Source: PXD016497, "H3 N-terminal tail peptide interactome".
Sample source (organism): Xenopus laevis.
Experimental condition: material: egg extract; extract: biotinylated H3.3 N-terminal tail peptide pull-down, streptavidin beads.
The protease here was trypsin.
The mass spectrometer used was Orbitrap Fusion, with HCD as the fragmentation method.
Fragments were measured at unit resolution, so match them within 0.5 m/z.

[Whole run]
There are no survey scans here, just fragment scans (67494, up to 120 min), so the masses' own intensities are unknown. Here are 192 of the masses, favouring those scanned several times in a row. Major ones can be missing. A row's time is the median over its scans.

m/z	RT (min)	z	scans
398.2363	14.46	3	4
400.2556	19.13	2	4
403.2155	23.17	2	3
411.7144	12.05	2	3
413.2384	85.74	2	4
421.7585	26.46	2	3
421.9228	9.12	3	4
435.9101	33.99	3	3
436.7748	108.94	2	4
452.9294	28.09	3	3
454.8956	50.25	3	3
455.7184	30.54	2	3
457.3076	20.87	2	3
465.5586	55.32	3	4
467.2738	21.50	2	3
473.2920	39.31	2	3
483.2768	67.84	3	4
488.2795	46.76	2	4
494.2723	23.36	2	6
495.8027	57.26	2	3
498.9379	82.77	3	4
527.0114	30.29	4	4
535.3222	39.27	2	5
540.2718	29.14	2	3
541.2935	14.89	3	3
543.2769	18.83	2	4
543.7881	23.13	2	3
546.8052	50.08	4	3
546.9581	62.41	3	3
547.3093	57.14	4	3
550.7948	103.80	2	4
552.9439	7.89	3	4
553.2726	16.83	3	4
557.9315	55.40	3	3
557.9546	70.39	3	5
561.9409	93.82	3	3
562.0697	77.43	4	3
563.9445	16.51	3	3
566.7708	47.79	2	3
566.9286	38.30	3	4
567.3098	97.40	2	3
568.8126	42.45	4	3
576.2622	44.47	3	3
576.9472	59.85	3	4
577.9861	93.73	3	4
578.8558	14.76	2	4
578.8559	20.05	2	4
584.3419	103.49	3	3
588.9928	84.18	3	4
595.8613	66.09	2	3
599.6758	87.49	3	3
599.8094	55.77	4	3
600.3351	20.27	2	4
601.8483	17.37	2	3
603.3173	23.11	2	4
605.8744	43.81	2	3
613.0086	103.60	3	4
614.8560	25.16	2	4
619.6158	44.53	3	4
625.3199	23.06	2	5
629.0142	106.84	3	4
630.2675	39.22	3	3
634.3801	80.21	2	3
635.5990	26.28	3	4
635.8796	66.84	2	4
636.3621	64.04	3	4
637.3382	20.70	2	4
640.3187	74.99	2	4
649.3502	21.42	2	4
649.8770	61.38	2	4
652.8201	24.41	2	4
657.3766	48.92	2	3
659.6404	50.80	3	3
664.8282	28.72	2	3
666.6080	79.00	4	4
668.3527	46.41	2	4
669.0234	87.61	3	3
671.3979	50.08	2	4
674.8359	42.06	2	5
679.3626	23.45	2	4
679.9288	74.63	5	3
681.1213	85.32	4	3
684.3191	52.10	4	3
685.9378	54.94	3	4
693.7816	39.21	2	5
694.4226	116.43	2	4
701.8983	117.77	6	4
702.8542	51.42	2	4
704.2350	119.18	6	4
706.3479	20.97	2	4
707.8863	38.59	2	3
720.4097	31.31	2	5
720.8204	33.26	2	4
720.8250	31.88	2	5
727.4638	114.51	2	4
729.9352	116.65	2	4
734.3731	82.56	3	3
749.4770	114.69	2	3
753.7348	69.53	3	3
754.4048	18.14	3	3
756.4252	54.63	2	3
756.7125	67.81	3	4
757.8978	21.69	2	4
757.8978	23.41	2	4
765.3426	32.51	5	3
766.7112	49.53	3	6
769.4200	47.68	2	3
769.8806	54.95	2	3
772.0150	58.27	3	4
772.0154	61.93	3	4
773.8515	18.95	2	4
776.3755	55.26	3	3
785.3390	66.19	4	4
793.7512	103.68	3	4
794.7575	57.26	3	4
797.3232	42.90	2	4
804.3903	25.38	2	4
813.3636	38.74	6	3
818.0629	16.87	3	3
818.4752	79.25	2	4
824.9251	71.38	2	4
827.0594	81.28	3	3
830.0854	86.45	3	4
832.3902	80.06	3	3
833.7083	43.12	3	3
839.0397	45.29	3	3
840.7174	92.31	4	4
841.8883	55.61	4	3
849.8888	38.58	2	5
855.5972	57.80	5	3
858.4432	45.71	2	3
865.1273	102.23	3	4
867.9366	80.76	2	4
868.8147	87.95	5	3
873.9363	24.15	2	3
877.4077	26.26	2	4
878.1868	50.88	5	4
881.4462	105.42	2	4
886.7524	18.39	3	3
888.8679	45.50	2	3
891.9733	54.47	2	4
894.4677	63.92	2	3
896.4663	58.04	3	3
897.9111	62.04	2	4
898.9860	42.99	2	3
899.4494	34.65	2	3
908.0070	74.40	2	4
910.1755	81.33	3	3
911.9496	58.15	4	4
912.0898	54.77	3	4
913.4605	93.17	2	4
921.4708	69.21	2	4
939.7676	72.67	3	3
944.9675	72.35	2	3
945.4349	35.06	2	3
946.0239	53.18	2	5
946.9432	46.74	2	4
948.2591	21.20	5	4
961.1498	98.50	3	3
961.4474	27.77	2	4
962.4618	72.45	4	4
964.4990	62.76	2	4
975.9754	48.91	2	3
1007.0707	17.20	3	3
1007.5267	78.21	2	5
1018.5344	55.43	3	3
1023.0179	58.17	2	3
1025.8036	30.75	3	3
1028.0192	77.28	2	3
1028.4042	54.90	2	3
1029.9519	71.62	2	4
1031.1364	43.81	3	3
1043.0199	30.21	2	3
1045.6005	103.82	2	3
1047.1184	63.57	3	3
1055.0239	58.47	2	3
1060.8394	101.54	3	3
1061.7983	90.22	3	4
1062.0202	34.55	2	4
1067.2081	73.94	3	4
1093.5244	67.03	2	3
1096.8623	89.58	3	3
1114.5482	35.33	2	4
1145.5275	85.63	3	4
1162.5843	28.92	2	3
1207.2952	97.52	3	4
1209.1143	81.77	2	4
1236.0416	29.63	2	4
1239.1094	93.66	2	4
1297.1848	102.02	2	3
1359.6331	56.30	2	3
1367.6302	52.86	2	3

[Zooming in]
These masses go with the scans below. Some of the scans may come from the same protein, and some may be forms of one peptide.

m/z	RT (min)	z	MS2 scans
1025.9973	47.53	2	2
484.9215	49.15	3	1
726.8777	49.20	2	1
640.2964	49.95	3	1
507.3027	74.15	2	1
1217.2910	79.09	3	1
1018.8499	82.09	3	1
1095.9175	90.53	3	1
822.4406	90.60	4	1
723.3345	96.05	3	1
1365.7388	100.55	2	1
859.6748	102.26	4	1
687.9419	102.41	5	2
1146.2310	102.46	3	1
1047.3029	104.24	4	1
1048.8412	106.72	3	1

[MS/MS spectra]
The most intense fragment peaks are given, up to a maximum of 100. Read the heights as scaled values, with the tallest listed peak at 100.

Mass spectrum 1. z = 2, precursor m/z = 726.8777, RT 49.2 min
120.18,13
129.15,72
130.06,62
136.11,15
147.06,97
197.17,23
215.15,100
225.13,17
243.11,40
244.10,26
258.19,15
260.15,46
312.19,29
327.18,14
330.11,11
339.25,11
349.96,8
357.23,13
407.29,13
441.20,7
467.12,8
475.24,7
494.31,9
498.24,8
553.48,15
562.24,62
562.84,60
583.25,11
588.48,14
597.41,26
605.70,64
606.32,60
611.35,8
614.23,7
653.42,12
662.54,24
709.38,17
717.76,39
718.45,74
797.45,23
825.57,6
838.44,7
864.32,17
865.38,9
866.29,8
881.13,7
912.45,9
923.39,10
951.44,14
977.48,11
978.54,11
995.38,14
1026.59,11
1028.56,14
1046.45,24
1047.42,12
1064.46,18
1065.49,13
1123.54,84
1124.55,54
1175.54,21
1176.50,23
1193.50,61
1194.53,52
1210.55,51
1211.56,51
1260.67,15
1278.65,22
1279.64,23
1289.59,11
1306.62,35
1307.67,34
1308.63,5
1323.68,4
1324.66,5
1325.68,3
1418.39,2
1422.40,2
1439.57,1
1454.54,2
Fragment matches: 147.06 is y1 +K; 260.15 is y2 +L; 407.29 is y3 +F; 494.31 is y4 +S; 797.45 is y6 +RF; 912.45 is y7 +D; 1026.59 is y8 +N; 1123.54 is y9 +P; 562.24 is y9++; 1210.55 is y10 +S; 605.70 is y10++; 1323.68 is y11 +L; 662.54 is y11++; 243.11 is b2 +EL; 330.11 is b3 +S; 1046.45 is b9; 1193.50 is b10 +F; 1306.62 is b11 +L; 129.15 is y1-H2O; 653.42 is y11-H2O++; 225.13 is b2-H2O; 312.19 is b3-H2O; 1175.54 is b10-H2O; 1176.50 is b10-NH3; 1289.59 is b11-NH3; 215.15 is a2; 1278.65 is a11; 717.76 is parent-H2O++; 120.18 is imm(F); 1047.42 is b9 isotope; 1124.55 is y9 isotope; 1194.53 is b10 isotope; 1307.67 is b11 isotope
Matches:
1. ELSPNDRFSFLK (prob. 99%)
Source protein: Arachidonate 12-lipoxygenase, 12R type S homeolog (alox12b.S, Q5FWK8)

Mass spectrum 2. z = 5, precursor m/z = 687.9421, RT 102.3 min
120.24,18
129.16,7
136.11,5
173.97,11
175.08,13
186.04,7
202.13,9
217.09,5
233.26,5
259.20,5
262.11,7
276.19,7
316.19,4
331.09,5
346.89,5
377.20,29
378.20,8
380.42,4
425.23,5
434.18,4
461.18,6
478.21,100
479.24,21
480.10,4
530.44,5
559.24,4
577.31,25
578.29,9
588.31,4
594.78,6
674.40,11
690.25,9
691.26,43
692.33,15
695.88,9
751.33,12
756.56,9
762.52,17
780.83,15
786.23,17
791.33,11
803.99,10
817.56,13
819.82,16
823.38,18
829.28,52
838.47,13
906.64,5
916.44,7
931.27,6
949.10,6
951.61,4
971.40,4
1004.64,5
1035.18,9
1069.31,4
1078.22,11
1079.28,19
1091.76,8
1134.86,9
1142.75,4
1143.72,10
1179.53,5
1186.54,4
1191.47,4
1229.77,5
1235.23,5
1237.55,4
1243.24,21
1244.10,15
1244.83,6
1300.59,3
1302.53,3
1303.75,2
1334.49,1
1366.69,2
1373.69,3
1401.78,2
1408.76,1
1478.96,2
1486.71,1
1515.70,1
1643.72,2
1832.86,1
Fragment matches: 175.08 is y1 +R; 276.19 is y2 +T; 377.20 is y3 +T; 577.31 is y5 +VT; 691.26 is y6 +N; 838.47 is y7 +F; 951.61 is y8 +I; 1366.69 is y23++; 1079.28 is y27+++; 202.13 is b2 +NS; 331.09 is b3 +E; 971.40 is b8; 1035.18 is b17++; 1091.76 is b18++ +L; 762.52 is b19+++ +C; 786.23 is b20+++ +A; 1243.24 is b21++ +E; 829.28 is b21+++; 259.20 is y2-NH3; 559.24 is y5-H2O; 674.40 is y6-NH3; 1237.55 is y11-NH3; 588.31 is b5-H2O; 173.97 is a2; 478.21 is y4 or b4; 120.24 is imm(F); 136.11 is imm(Y); 378.20 is y3 isotope; 692.33 is y6 isotope
Matches:
1. NSEFQVHEIVSHFLYTHLCAEIFNVTTTR (prob. 99%)
Source protein: a variant or close relative of Arachidonate 12-lipoxygenase, 12R type S homeolog (alox12b.S, Q5FWK8)

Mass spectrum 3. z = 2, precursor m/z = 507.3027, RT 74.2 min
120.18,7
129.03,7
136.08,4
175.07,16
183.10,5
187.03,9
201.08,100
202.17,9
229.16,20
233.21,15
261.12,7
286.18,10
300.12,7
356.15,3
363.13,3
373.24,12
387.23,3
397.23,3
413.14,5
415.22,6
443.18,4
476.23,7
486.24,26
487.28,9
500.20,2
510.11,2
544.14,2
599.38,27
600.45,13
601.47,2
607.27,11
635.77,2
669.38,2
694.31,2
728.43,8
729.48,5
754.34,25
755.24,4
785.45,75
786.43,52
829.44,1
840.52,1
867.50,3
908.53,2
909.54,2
Fragment matches: 175.07 is y1 +R; 373.24 is y3 +VV; 486.24 is y4 +L; 599.38 is y5 +I; 300.12 is y5++; 728.43 is y6 +E; 785.45 is y7 +G; 229.16 is b2 +DL; 286.18 is b3 +G; 415.22 is b4 +E; 356.15 is y3-NH3; 397.23 is b4-H2O; 201.08 is a2; 387.23 is a4; 500.20 is a5; 487.28 is y4 isotope; 600.45 is y5 isotope
Matches:
1. DLGEILVVR (prob. 99%)
Source protein: Arachidonate 12-lipoxygenase, 12R type S homeolog (alox12b.S, Q5FWK8)

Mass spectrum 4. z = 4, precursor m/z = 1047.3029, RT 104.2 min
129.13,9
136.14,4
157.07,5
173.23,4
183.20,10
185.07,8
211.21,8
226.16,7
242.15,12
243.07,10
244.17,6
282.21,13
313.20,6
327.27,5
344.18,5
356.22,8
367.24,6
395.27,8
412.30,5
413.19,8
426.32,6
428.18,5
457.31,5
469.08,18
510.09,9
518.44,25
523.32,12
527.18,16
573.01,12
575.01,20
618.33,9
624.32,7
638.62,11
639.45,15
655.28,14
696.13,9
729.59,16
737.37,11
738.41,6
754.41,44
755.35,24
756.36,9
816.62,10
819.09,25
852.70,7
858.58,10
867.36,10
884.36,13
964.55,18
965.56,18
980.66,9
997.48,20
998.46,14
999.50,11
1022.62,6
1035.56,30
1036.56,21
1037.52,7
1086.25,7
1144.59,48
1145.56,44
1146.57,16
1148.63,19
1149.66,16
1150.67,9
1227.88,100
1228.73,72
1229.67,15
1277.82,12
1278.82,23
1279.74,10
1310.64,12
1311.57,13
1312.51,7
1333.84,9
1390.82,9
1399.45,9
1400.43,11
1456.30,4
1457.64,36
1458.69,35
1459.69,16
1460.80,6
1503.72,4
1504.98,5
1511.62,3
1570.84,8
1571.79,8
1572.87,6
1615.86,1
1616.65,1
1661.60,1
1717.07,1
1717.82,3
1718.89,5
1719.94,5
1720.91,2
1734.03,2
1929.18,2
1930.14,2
Fragment matches: 618.33 is y5; 367.24 is y6++ +D; 1144.59 is y9 +PKW; 573.01 is y9++; 1457.64 is y12 +PTD; 729.59 is y12++; 1570.84 is y13 +L; 1717.82 is y14 +F; 1086.25 is y18++; 1227.88 is y21++ +PGE; 819.09 is y21+++; 852.70 is y22+++ +T; 1399.45 is y24++ +NQ; 185.07 is b2 +SP; 428.18 is b4 +QD; 655.28 is b6 +KV; 754.41 is b7 +V; 426.32 is b8++ +P; 964.55 is b9 +I; 1035.56 is b10 +A; 518.44 is b10++; 1148.63 is b11 +I; 575.01 is b11++; 1503.72 is b14 +QLN; 816.62 is b15++ +Q; 129.13 is y1-H2O; 737.37 is b7-NH3; 738.41 is b7-NH3 isotope; 755.35 is b7 isotope; 1036.56 is b10 isotope; 1145.56 is y9 isotope; 1149.66 is b11 isotope; 1458.69 is y12 isotope; 1571.79 is y13 isotope
Matches:
1. SPQDKVVPIAIQLNQTPGEENPIFLPTDPKWDWTLAK (prob. 98%)
Source protein: Arachidonate 12-lipoxygenase, 12R type S homeolog (alox12b.S, Q5FWK8)

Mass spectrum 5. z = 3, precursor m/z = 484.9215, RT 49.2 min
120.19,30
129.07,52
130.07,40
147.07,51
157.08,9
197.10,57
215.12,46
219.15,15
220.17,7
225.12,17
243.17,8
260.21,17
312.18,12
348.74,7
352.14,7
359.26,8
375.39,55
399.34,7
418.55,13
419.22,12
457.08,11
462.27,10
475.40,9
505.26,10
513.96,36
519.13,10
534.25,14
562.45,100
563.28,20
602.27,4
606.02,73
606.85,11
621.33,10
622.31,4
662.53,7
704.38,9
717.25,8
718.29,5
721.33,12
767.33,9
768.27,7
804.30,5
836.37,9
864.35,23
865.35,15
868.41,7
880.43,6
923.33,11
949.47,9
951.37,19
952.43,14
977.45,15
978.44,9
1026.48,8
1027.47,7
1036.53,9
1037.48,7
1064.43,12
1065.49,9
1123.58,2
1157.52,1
Same neutral mass as scan 1, at another charge and at about the same time. Shared peaks include scan 1's b2, y1, y2, y8, y9, y9++, y10++ and y11++.
Fragment matches: 147.07 is y1 +K; 260.21 is y2 +L; 457.08 is y7++; 1026.48 is y8 +N; 513.96 is y8++; 1123.58 is y9 +P; 562.45 is y9++; 375.39 is y9+++; 606.02 is y10++ +S; 662.53 is y11++ +L; 243.17 is b2 +EL; 129.07 is y1-H2O; 225.12 is b2-H2O; 312.18 is b3-H2O; 215.12 is a2; 120.19 is imm(F); 1027.47 is y8 isotope
Matches:
1. ELSPNDRFSFLK (prob. 99%)
Source protein: Arachidonate 12-lipoxygenase, 12R type S homeolog (alox12b.S, Q5FWK8)

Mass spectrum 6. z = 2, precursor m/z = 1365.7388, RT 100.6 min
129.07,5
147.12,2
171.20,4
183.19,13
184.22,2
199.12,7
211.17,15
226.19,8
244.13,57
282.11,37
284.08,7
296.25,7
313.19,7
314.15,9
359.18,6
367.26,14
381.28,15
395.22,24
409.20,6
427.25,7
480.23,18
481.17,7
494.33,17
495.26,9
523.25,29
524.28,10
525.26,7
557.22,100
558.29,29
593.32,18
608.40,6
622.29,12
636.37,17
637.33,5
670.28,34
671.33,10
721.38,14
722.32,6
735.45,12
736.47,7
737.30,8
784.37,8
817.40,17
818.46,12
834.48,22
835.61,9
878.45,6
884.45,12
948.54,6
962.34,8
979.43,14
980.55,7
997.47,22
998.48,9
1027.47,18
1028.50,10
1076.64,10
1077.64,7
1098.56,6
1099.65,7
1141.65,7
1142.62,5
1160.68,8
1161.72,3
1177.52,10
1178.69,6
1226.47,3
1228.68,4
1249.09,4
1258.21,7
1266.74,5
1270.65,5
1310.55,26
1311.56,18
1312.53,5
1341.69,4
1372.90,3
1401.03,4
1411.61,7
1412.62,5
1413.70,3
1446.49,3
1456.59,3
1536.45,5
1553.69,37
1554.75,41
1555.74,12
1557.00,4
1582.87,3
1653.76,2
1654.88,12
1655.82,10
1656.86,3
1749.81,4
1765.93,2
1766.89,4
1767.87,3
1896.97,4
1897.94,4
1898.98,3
Fragment matches: 147.12 is y1 +K; 244.13 is y2 +P; 359.18 is y3 +D; 557.22 is y5 +PT; 670.28 is y6 +L; 1027.47 is y9 +PIF; 1141.65 is y10 +N; 1270.65 is y11 +E; 1456.59 is y13 +GE; 1553.69 is y14 +P; 1654.88 is y15 +T; 1266.74 is y23++; 199.12 is b2 +VV; 296.25 is b3 +P; 409.20 is b4 +I; 480.23 is b5 +A; 593.32 is b6 +I; 721.38 is b7 +Q; 834.48 is b8 +L; 948.54 is b9 +N; 1076.64 is b10 +Q; 1177.52 is b11 +T; 129.07 is y1-H2O; 1160.68 is b11-NH3; 171.20 is a2; 381.28 is a4; 817.40 is y7 or b8-NH3; 481.17 is b5 isotope; 558.29 is y5 isotope; 671.33 is y6 isotope; 722.32 is b7 isotope; 835.61 is b8 isotope; 1028.50 is y9 isotope; 1077.64 is b10 isotope; 1142.62 is y10 isotope; 1178.69 is b11 isotope; 1554.75 is y14 isotope; 1655.82 is y15 isotope
Matches:
1. VVPIAIQLNQTPGEENPIFLPTDPK (prob. 99%)
Source protein: Arachidonate 12-lipoxygenase, 12R type S homeolog (alox12b.S, Q5FWK8)

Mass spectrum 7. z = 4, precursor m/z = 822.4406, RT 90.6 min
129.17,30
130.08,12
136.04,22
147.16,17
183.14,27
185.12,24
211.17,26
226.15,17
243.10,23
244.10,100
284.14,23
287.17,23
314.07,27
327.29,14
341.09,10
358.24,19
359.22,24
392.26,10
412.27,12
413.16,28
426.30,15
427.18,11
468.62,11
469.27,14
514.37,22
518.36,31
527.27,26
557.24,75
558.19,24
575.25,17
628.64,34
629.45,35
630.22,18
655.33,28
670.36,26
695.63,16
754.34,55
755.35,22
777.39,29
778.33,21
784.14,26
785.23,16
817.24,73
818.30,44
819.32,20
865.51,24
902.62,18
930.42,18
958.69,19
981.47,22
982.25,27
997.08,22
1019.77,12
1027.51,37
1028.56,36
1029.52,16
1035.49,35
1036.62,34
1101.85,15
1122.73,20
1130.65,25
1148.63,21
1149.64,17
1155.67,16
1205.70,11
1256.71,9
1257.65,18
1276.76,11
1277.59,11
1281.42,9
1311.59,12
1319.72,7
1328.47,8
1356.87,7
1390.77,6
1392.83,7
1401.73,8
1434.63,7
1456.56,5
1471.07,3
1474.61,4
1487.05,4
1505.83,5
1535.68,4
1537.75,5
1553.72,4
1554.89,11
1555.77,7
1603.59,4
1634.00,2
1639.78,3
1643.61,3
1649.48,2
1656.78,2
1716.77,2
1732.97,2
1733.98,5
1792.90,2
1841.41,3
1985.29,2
Fragment matches: 147.16 is y1 +K; 244.10 is y2 +P; 359.22 is y3 +D; 557.24 is y5 +PT; 670.36 is y6 +L; 817.24 is y7 +F; 930.42 is y8 +I; 1027.51 is y9 +P; 514.37 is y9++; 1456.56 is y13; 1553.72 is y14 +P; 777.39 is y14++; 1487.05 is y27++; 185.12 is b2 +SP; 655.33 is b6; 754.34 is b7 +V; 426.30 is b8++ +P; 1035.49 is b10 +IA; 518.36 is b10++; 1148.63 is b11 +I; 575.25 is b11++; 1276.76 is b12 +Q; 695.63 is b13++ +L; 1732.97 is b16 +NQT; 226.15 is y2-H2O; 341.09 is y3-H2O; 1535.68 is y14-H2O; 1257.65 is y23-H2O++; 1130.65 is b11-H2O; 558.19 is y5 isotope; 755.35 is b7 isotope; 818.30 is y7 isotope; 1149.64 is b11 isotope; 1277.59 is b12 isotope
Matches:
1. SPQDKVVPIAIQLNQTPGEENPIFLPTDPK selected as M+1 (prob. 95%)
Source protein: Arachidonate 12-lipoxygenase, 12R type S homeolog (alox12b.S, Q5FWK8)

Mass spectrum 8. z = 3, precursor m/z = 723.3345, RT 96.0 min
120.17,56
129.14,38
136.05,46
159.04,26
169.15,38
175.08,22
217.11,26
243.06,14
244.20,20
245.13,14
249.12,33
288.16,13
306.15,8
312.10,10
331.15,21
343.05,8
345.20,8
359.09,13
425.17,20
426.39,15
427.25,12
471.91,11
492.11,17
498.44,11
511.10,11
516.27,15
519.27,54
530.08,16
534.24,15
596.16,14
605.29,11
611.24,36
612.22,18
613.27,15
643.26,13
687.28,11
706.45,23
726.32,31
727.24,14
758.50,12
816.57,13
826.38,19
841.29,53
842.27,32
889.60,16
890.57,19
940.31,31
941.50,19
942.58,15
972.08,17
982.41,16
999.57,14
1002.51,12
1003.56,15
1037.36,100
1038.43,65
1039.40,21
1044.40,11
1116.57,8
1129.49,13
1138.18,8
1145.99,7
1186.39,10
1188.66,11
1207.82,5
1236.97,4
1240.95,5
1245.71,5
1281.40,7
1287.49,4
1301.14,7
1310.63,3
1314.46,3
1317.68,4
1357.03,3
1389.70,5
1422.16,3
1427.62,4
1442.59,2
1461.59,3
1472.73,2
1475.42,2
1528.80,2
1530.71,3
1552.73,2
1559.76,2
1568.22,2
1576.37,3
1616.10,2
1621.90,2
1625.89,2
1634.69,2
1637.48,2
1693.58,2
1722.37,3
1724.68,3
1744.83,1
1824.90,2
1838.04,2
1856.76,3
Fragment matches: 175.08 is y1 +R; 425.17 is y3 +FC; 611.24 is y4 +W; 306.15 is y4++; 726.32 is y5 +D; 841.29 is y6 +D; 940.31 is y7 +V; 1037.36 is y8 +P; 519.27 is y8++; 1287.49 is y10 +CF; 534.24 is b4; 982.41 is b8; 492.11 is b8++; 1129.49 is b9 +F; 516.27 is b4-H2O; 1724.68 is b14-NH3; 249.12 is a2; 605.29 is b10-NH3++ or b10-H2O++; 120.17 is imm(F); 136.05 is imm(Y); 159.04 is imm(W); 612.22 is y4 isotope; 727.24 is y5 isotope; 842.27 is y6 isotope; 941.50 is y7 isotope; 1038.43 is y8 isotope
Matches:
1. LYKEPFTCFPVDDWFCR selected as M+2 (prob. 99%)
Source protein: Arachidonate 12-lipoxygenase, 12R type S homeolog (alox12b.S, Q5FWK8)

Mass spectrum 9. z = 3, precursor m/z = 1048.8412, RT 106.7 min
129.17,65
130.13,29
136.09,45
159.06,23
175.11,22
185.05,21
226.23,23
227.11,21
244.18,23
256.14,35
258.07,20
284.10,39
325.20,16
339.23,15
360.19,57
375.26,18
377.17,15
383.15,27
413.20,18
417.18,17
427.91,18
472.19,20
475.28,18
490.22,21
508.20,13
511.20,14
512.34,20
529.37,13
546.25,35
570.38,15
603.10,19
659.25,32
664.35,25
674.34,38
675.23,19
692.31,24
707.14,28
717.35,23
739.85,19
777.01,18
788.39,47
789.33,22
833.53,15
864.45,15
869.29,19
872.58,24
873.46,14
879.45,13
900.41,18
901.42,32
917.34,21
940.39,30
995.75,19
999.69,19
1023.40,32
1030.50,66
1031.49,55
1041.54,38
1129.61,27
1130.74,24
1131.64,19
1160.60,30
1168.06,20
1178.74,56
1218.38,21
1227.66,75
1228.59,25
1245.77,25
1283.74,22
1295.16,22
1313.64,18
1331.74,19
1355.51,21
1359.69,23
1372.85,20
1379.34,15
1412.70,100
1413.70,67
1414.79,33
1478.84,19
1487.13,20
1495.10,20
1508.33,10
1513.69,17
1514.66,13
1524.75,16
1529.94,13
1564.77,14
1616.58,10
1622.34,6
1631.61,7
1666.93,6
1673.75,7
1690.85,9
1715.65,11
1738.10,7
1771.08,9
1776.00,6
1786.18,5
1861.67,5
Fragment matches: 175.11 is y1 +R; 360.19 is y3 +GQ; 475.28 is y4 +D; 546.25 is y5 +A; 659.25 is y6 +L; 788.39 is y7 +E; 901.42 is y8 +I; 1030.50 is y9 +E; 1129.61 is y10 +V; 1412.70 is y12 +PW; 1513.69 is y13 +T; 1178.74 is y21++; 185.05 is b2 +AL; 692.31 is b6; 1631.61 is b15; 674.34 is b6-H2O; 377.17 is a4; 664.35 is a6; 999.69 is b18-H2O++ or y18++; 136.09 is imm(Y); 159.06 is imm(W); 675.23 is b6-H2O isotope; 1031.49 is y9 isotope; 1130.74 is y10 isotope; 1413.70 is y12 isotope; 1514.66 is y13 isotope
Matches:
1. ALGYTWPPPYNNGEATPWVEIELADGQR (prob. 99%)
Source protein: Ubiquinone biosynthesis monooxygenase COQ6, mitochondrial (coq6.L, A0A1L8F969)

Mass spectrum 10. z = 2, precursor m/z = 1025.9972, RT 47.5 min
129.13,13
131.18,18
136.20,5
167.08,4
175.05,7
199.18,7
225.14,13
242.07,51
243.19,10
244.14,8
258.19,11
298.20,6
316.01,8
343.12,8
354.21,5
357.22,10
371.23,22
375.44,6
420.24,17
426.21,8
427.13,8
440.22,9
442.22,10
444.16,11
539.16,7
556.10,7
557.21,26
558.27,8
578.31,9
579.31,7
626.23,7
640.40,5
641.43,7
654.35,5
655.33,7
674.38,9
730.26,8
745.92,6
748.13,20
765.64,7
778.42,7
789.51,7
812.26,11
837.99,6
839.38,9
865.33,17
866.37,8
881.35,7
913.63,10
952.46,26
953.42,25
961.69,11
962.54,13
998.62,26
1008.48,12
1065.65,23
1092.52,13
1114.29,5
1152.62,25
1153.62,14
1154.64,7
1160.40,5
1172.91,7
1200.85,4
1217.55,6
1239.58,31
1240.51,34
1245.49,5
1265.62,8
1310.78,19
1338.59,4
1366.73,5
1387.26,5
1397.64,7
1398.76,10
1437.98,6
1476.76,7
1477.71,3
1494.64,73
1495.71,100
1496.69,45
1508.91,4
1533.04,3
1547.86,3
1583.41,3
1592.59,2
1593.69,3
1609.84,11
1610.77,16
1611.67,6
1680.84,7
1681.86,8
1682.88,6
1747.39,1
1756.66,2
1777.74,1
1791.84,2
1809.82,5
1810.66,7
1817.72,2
Fragment matches: 175.05 is y1 +R; 420.24 is y4 +SAS; 578.31 is y6 +SA; 778.42 is y8 +SL; 865.33 is y9 +S; 952.46 is y10 +S; 1065.65 is y11 +L; 1152.62 is y12 +S; 1239.58 is y13 +S; 1310.78 is y14 +A; 1397.64 is y15 +S; 1494.64 is y16 +P; 748.13 is y16++; 1609.84 is y17 +D; 1680.84 is y18 +A; 1809.82 is y19 +E; 242.07 is b2 +LQ; 371.23 is b3 +E; 442.22 is b4 +A; 557.21 is b5 +D; 654.35 is b6 +P; 812.26 is b8 +SA; 674.38 is y7-NH3; 1476.76 is y16-H2O; 1791.84 is y19-H2O; 225.14 is b2-NH3; 354.21 is b3-NH3; 539.16 is b5-H2O; 881.35 is b9-H2O; 343.12 is a3; 626.23 is a6; 558.27 is b5 isotope; 866.37 is y9 isotope; 1153.62 is y12 isotope; 1681.86 is y18 isotope
Matches:
1. LQEADPSASSLSSSLSASASR (prob. 99%)
Source protein: mRNA m(6)A methyltransferase (mettl3.L, Q6NUC3)

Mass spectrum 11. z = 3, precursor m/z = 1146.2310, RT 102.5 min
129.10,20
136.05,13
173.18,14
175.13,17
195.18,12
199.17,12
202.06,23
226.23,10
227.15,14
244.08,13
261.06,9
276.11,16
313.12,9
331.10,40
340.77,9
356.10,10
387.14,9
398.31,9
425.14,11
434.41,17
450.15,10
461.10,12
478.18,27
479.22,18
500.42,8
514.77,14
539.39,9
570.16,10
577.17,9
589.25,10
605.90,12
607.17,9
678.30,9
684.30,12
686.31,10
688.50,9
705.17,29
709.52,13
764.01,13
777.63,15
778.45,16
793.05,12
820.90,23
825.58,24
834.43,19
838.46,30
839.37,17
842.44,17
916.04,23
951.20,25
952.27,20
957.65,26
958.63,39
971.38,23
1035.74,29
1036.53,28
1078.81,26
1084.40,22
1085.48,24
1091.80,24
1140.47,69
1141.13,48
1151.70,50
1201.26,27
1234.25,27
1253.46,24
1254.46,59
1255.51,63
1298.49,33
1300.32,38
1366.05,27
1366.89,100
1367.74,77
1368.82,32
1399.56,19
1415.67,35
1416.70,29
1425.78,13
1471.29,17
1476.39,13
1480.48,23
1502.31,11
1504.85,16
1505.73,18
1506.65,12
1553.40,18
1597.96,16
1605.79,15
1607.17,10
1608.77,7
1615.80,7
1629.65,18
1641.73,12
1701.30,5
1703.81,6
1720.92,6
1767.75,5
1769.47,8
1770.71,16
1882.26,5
Fragment matches: 175.13 is y1 +R; 276.11 is y2 +T; 577.17 is y5 +VTT; 838.46 is y7 +FN; 1151.70 is y10 +AEI; 1254.46 is y11 +C; 1504.85 is y13 +HL; 1605.79 is y14 +T; 1366.05 is y23++; 1415.67 is y24++ +V; 1553.40 is y26++ +FQ; 202.06 is b2 +NS; 331.10 is b3 +E; 705.17 is b6 +FQV; 842.44 is b7 +H; 971.38 is b8 +E; 1084.40 is b9 +I; 834.43 is b14++; 1091.80 is b18++; 1608.77 is y27-H2O++; 313.12 is b3-H2O; 589.25 is b5-NH3; 957.65 is b16-H2O++; 1234.25 is b21-H2O++; 450.15 is a4; 461.10 is b4-NH3 or y4-NH3; 478.18 is y4 or b4; 916.04 is b15++ or b23+++; 136.05 is imm(Y); 839.37 is y7 isotope; 1505.73 is y13 isotope
Matches:
1. NSEFQVHEIVSHFLYTHLCAEIFNVTTTR selected as M+1 (prob. 90%)
Source protein: a variant or close relative of Arachidonate 12-lipoxygenase, 12R type S homeolog (alox12b.S, Q5FWK8)

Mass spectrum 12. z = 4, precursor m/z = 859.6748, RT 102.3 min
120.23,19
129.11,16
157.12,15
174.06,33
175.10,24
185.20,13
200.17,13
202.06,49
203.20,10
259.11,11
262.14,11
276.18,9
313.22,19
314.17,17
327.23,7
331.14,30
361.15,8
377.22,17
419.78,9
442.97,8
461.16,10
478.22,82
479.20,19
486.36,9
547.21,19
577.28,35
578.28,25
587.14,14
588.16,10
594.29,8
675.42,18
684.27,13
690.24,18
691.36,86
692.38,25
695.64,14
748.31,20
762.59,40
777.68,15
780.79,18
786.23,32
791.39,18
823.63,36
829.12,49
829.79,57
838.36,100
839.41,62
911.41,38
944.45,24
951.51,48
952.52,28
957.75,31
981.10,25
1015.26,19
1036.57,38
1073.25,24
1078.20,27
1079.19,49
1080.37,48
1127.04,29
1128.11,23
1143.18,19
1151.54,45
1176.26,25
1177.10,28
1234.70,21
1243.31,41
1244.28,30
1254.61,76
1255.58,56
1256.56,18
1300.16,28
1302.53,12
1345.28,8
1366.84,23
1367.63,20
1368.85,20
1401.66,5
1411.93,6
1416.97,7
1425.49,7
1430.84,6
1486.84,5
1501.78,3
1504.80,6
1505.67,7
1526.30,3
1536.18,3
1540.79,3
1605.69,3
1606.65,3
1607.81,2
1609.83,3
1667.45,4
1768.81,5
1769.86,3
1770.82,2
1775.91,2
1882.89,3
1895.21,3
The same neutral mass as scan 2, at another charge and at about the same time. The peaks in common include that scan's y1, y2, y3, y5, y6, y7, y8 and y27+++.
Fragment matches: 175.10 is y1 +R; 276.18 is y2 +T; 377.22 is y3 +T; 577.28 is y5 +VT; 691.36 is y6 +N; 838.36 is y7 +F; 419.78 is y7++; 951.51 is y8 +I; 1151.54 is y10 +AE; 1254.61 is y11 +C; 1504.80 is y13 +HL; 1605.69 is y14 +T; 1768.81 is y15 +Y; 1015.26 is y17++ +FL; 1127.04 is y19++ +SH; 911.41 is y23+++; 944.45 is y24+++ +V; 1079.19 is y27+++ +EFQ; 202.06 is b2 +NS; 331.14 is b3 +E; 486.36 is b8++; 1143.18 is b19++; 762.59 is b19+++; 786.23 is b20+++ +A; 1243.31 is b21++ +E; 829.12 is b21+++; 157.12 is y1-H2O; 259.11 is y2-NH3; 1486.84 is y13-H2O; 174.06 is a2; 461.16 is b4-NH3 or y4-NH3; 478.22 is y4 or b4; 684.27 is y12++ or b17-H2O+++; 692.38 is y6 isotope; 839.41 is y7 isotope; 952.52 is y8 isotope; 1255.58 is y11 isotope; 1606.65 is y14 isotope; 1769.86 is y15 isotope
Matches:
1. NSEFQVHEIVSHFLYTHLCAEIFNVTTTR (prob. 99%)
Source protein: a variant or close relative of Arachidonate 12-lipoxygenase, 12R type S homeolog (alox12b.S, Q5FWK8)

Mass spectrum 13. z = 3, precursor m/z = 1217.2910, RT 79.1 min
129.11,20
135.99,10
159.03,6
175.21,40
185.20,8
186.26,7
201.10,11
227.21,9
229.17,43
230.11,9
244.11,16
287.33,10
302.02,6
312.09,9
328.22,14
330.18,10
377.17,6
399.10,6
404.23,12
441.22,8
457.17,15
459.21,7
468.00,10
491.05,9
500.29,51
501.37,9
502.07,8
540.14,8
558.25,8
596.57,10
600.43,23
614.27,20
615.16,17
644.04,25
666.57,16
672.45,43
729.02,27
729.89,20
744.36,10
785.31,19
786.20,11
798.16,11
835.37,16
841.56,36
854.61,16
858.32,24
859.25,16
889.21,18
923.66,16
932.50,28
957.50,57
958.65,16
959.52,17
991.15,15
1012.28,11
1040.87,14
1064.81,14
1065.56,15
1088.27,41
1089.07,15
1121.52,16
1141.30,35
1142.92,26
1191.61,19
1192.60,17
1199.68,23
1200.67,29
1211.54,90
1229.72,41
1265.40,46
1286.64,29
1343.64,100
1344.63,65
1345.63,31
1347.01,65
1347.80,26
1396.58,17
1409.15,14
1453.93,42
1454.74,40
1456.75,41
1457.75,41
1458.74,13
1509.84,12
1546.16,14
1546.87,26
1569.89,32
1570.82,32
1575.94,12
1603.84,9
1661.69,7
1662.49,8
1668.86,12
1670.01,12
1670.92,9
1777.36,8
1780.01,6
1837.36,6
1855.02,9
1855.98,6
Fragment matches: 175.21 is y1 +R; 500.29 is y4 +PLD; 614.27 is y5 +N; 1200.67 is y11; 1344.63 is y13 +GS; 1457.75 is y14 +I; 1570.82 is y15 +L; 1265.40 is y25++; 1396.58 is y27++ +VY; 1546.87 is y30++ +GKD; 1065.56 is y31+++ +T; 1661.69 is y32++ +E; 1141.30 is y33+++ +V; 229.17 is b2 +VE; 328.22 is b3 +V; 457.17 is b4 +E; 558.25 is b5 +T; 858.32 is b8 +GKD; 1191.61 is b11 +VYA; 596.57 is b11++; 798.16 is b15++; 841.56 is b16++ +S; 991.15 is b19++ +ISV; 1040.87 is b20++ +V; 1575.94 is b31++; 932.50 is b18-H2O++; 1088.27 is b21-H2O++; 201.10 is a2; 957.50 is y8 or b9; 1347.01 is y26++ or b27++; 1211.54 is parent-H2O+++; 135.99 is imm(Y); 501.37 is y4 isotope; 859.25 is b8 isotope; 1192.60 is b11 isotope; 1345.63 is y13 isotope; 1458.74 is y14 isotope
Matches:
1. VEVETGKDVYAGTMNSISVVLIGSGGESQKNPLDR (prob. 90%)
Source protein: Arachidonate 12-lipoxygenase, 12R type S homeolog (alox12b.S, Q5FWK8)

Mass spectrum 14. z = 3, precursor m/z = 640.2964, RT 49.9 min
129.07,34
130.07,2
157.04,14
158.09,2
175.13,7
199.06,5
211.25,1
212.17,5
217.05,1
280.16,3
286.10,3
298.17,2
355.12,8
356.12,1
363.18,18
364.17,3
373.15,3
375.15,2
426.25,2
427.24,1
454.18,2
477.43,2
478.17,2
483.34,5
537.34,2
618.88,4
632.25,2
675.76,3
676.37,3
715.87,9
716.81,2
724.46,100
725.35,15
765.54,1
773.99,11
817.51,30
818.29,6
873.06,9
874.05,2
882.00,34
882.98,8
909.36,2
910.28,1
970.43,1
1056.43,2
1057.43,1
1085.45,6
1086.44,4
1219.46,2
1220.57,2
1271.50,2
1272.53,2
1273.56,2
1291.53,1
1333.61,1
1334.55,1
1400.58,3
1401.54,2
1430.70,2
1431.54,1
Fragment matches: 175.13 is y1 +R; 363.18 is y3 +GM; 478.17 is y4 +D; 537.34 is y8++; 618.88 is y9++ +Y; 675.76 is y10++ +N; 724.46 is y11++ +P; 483.34 is y11+++; 773.99 is y12++ +V; 817.51 is y13++ +S; 882.00 is y14++ +E; 157.04 is b2 +GV; 286.10 is b3 +E; 373.15 is b4 +S; 909.36 is y7-NH3; 1056.43 is y8-NH3; 355.12 is b4-H2O; 454.18 is b5-H2O; 129.07 is a2; 873.06 is b15++ or y14-H2O++; 356.12 is b4-H2O isotope; 364.17 is y3 isotope; 910.28 is y7-NH3 isotope; 1057.43 is y8-NH3 isotope
Matches:
1. GVESVPNYFYREDGMR (prob. 99%)
Source protein: a variant or close relative of Arachidonate 12-lipoxygenase, 12R type S homeolog (alox12b.S, Q5FWK8)

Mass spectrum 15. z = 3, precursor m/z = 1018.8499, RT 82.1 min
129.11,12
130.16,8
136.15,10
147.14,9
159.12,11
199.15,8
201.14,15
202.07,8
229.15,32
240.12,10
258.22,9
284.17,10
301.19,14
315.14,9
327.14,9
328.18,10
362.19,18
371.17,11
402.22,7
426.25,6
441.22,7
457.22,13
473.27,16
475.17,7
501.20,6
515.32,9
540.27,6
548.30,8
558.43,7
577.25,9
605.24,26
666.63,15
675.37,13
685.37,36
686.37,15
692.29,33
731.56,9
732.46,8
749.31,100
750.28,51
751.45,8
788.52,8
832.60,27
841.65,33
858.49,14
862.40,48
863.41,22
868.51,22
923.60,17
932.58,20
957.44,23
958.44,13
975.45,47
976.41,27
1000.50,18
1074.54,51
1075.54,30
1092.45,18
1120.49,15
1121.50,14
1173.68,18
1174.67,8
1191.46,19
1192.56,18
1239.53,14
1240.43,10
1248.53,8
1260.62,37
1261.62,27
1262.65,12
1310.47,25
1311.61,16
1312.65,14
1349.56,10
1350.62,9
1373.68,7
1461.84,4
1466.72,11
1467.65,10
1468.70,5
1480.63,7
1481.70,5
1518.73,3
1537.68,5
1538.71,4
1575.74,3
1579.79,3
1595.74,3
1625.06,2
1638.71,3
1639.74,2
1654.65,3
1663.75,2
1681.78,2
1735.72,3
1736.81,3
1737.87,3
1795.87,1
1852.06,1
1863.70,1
Against scan 13, this peptide measures about 595.32 Da lighter. The peaks in common include that scan's b2, b3, b4, b5, b8, b11 and b16++. Shifted by that mass: scan 13's y11 to 605.24 (y6 here), y13 to 749.31 (y8 here), y14 to 862.40 (y9 here), y15 to 975.45 (y10 here).
Fragment matches: 147.14 is y1 +K; 362.19 is y3 +SQ; 548.30 is y5 +GE; 605.24 is y6 +G; 692.29 is y7 +S; 749.31 is y8 +G; 862.40 is y9 +I; 975.45 is y10 +L; 1074.54 is y11 +V; 1173.68 is y12 +V; 1260.62 is y13 +S; 1373.68 is y14 +I; 229.15 is b2 +VE; 328.18 is b3 +V; 457.22 is b4 +E; 558.43 is b5 +T; 858.49 is b8 +GKD; 957.44 is b9 +V; 1120.49 is b10 +Y; 1191.46 is b11 +A; 1248.53 is b12 +G; 1349.56 is b13 +T; 675.37 is b13++; 1480.63 is b14 +M; 1681.78 is b16 +NS; 841.65 is b16++; 129.11 is y1-H2O; 473.27 is y4-H2O; 923.60 is y19-H2O++; 540.27 is b5-H2O; 1663.75 is b16-H2O; 832.60 is b16-H2O++; 201.14 is a2; 932.58 is y19++ or b18-H2O++; 136.15 is imm(Y); 750.28 is y8 isotope; 863.41 is y9 isotope; 976.41 is y10 isotope; 1075.54 is y11 isotope; 1174.67 is y12 isotope; 1192.56 is b11 isotope; 1261.62 is y13 isotope; 1350.62 is b13 isotope; 1481.70 is b14 isotope
Matches:
1. VEVETGKDVYAGTMNSISVVLIGSGGESQK (prob. 99%)
Source protein: Arachidonate 12-lipoxygenase, 12R type S homeolog (alox12b.S, Q5FWK8)

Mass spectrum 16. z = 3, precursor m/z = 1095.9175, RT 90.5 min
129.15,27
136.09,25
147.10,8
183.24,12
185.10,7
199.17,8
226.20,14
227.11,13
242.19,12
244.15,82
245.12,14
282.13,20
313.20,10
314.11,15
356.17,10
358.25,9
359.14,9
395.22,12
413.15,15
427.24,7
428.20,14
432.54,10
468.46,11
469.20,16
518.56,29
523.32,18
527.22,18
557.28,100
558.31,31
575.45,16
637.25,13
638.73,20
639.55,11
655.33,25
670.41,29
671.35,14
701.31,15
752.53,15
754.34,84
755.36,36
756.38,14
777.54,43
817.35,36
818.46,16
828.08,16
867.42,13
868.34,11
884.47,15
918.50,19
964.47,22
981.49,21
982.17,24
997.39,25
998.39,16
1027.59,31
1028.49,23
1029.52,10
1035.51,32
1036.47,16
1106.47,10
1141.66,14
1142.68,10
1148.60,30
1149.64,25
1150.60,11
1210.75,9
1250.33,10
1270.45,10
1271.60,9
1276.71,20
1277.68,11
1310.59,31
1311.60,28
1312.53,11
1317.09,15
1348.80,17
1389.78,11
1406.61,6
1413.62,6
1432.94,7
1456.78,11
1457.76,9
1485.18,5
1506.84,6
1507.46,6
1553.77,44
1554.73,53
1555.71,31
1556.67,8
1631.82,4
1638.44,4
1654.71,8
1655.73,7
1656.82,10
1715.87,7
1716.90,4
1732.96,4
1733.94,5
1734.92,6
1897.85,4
Relative to scan 6, the neutral mass is about 555.27 Da heavier. Recurring here: scan 6's y5, y6, y9, y10, y11, y13, y14 and y15. Moved by the same mass: that scan's b2 to 754.34 (b7 here), b4 to 964.47 (b9 here), b5 to 1035.51 (b10 here), b6 to 1148.60 (b11 here), b7 to 1276.71 (b12 here).
Fragment matches: 147.10 is y1 +K; 244.15 is y2 +P; 359.14 is y3 +D; 557.28 is y5 +PT; 670.41 is y6 +L; 817.35 is y7 +F; 1027.59 is y9 +PI; 1141.66 is y10 +N; 1270.45 is y11 +E; 1456.78 is y13 +GE; 1553.77 is y14 +P; 777.54 is y14++; 1654.71 is y15 +T; 828.08 is y15++; 185.10 is b2 +SP; 313.20 is b3 +Q; 428.20 is b4 +D; 655.33 is b6 +KV; 754.34 is b7 +V; 964.47 is b9 +PI; 1035.51 is b10 +A; 518.56 is b10++; 1148.60 is b11 +I; 1276.71 is b12 +Q; 1389.78 is b13 +L; 752.53 is b14++ +N; 1631.82 is b15 +Q; 1732.96 is b16 +T; 867.42 is b16++; 1413.62 is b26++; 129.15 is y1-H2O; 226.20 is y2-H2O; 637.25 is b6-H2O; 1715.87 is b16-NH3; 558.31 is y5 isotope; 671.35 is y6 isotope; 755.36 is b7 isotope; 818.46 is y7 isotope; 1028.49 is y9 isotope; 1036.47 is b10 isotope; 1142.68 is y10 isotope; 1149.64 is b11 isotope; 1271.60 is y11 isotope; 1277.68 is b12 isotope; 1457.76 is y13 isotope; 1554.73 is y14 isotope; 1655.73 is y15 isotope; 1716.90 is b16-NH3 isotope; 1733.94 is b16 isotope
Matches:
1. SPQDKVVPIAIQLNQTPGEENPIFLPTDPK (prob. 99%)
Source protein: Arachidonate 12-lipoxygenase, 12R type S homeolog (alox12b.S, Q5FWK8)

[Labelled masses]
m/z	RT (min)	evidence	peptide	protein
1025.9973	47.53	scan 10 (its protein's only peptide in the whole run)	LQEADPSASSLSSSLSASASR	mettl3.L (rests on one peptide)
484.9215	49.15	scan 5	ELSPNDRFSFLK	alox12b.S
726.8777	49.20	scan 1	ELSPNDRFSFLK	alox12b.S
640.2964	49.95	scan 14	GVESVPNYFYREDGMR	a variant or close relative of alox12b.S
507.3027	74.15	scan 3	DLGEILVVR	alox12b.S
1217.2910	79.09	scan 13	VEVETGKDVYAGTMNSISVVLIGSGGESQKNPLDR	alox12b.S
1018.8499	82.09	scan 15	VEVETGKDVYAGTMNSISVVLIGSGGESQK	alox12b.S
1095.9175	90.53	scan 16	SPQDKVVPIAIQLNQTPGEENPIFLPTDPK	alox12b.S
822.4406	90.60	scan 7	SPQDKVVPIAIQLNQTPGEENPIFLPTDPK selected as M+1	alox12b.S
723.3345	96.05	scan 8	LYKEPFTCFPVDDWFCR selected as M+2	alox12b.S
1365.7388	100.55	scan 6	VVPIAIQLNQTPGEENPIFLPTDPK	alox12b.S
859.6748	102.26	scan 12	NSEFQVHEIVSHFLYTHLCAEIFNVTTTR	a variant or close relative of alox12b.S
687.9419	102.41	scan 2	NSEFQVHEIVSHFLYTHLCAEIFNVTTTR	a variant or close relative of alox12b.S
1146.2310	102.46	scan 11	NSEFQVHEIVSHFLYTHLCAEIFNVTTTR selected as M+1	a variant or close relative of alox12b.S
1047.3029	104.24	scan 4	SPQDKVVPIAIQLNQTPGEENPIFLPTDPKWDWTLAK	alox12b.S
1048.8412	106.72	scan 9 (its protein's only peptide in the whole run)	ALGYTWPPPYNNGEATPWVEIELADGQR	coq6.L (rests on one peptide)

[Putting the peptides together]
- Scans 1, 2, 3, 4, 5, 6, 7, 8, 11, 12, 13, 14, 15 and 16: 10 peptides of Arachidonate 12-lipoxygenase, 12R type S homeolog (alox12b.S, Q5FWK8) or of its close relatives.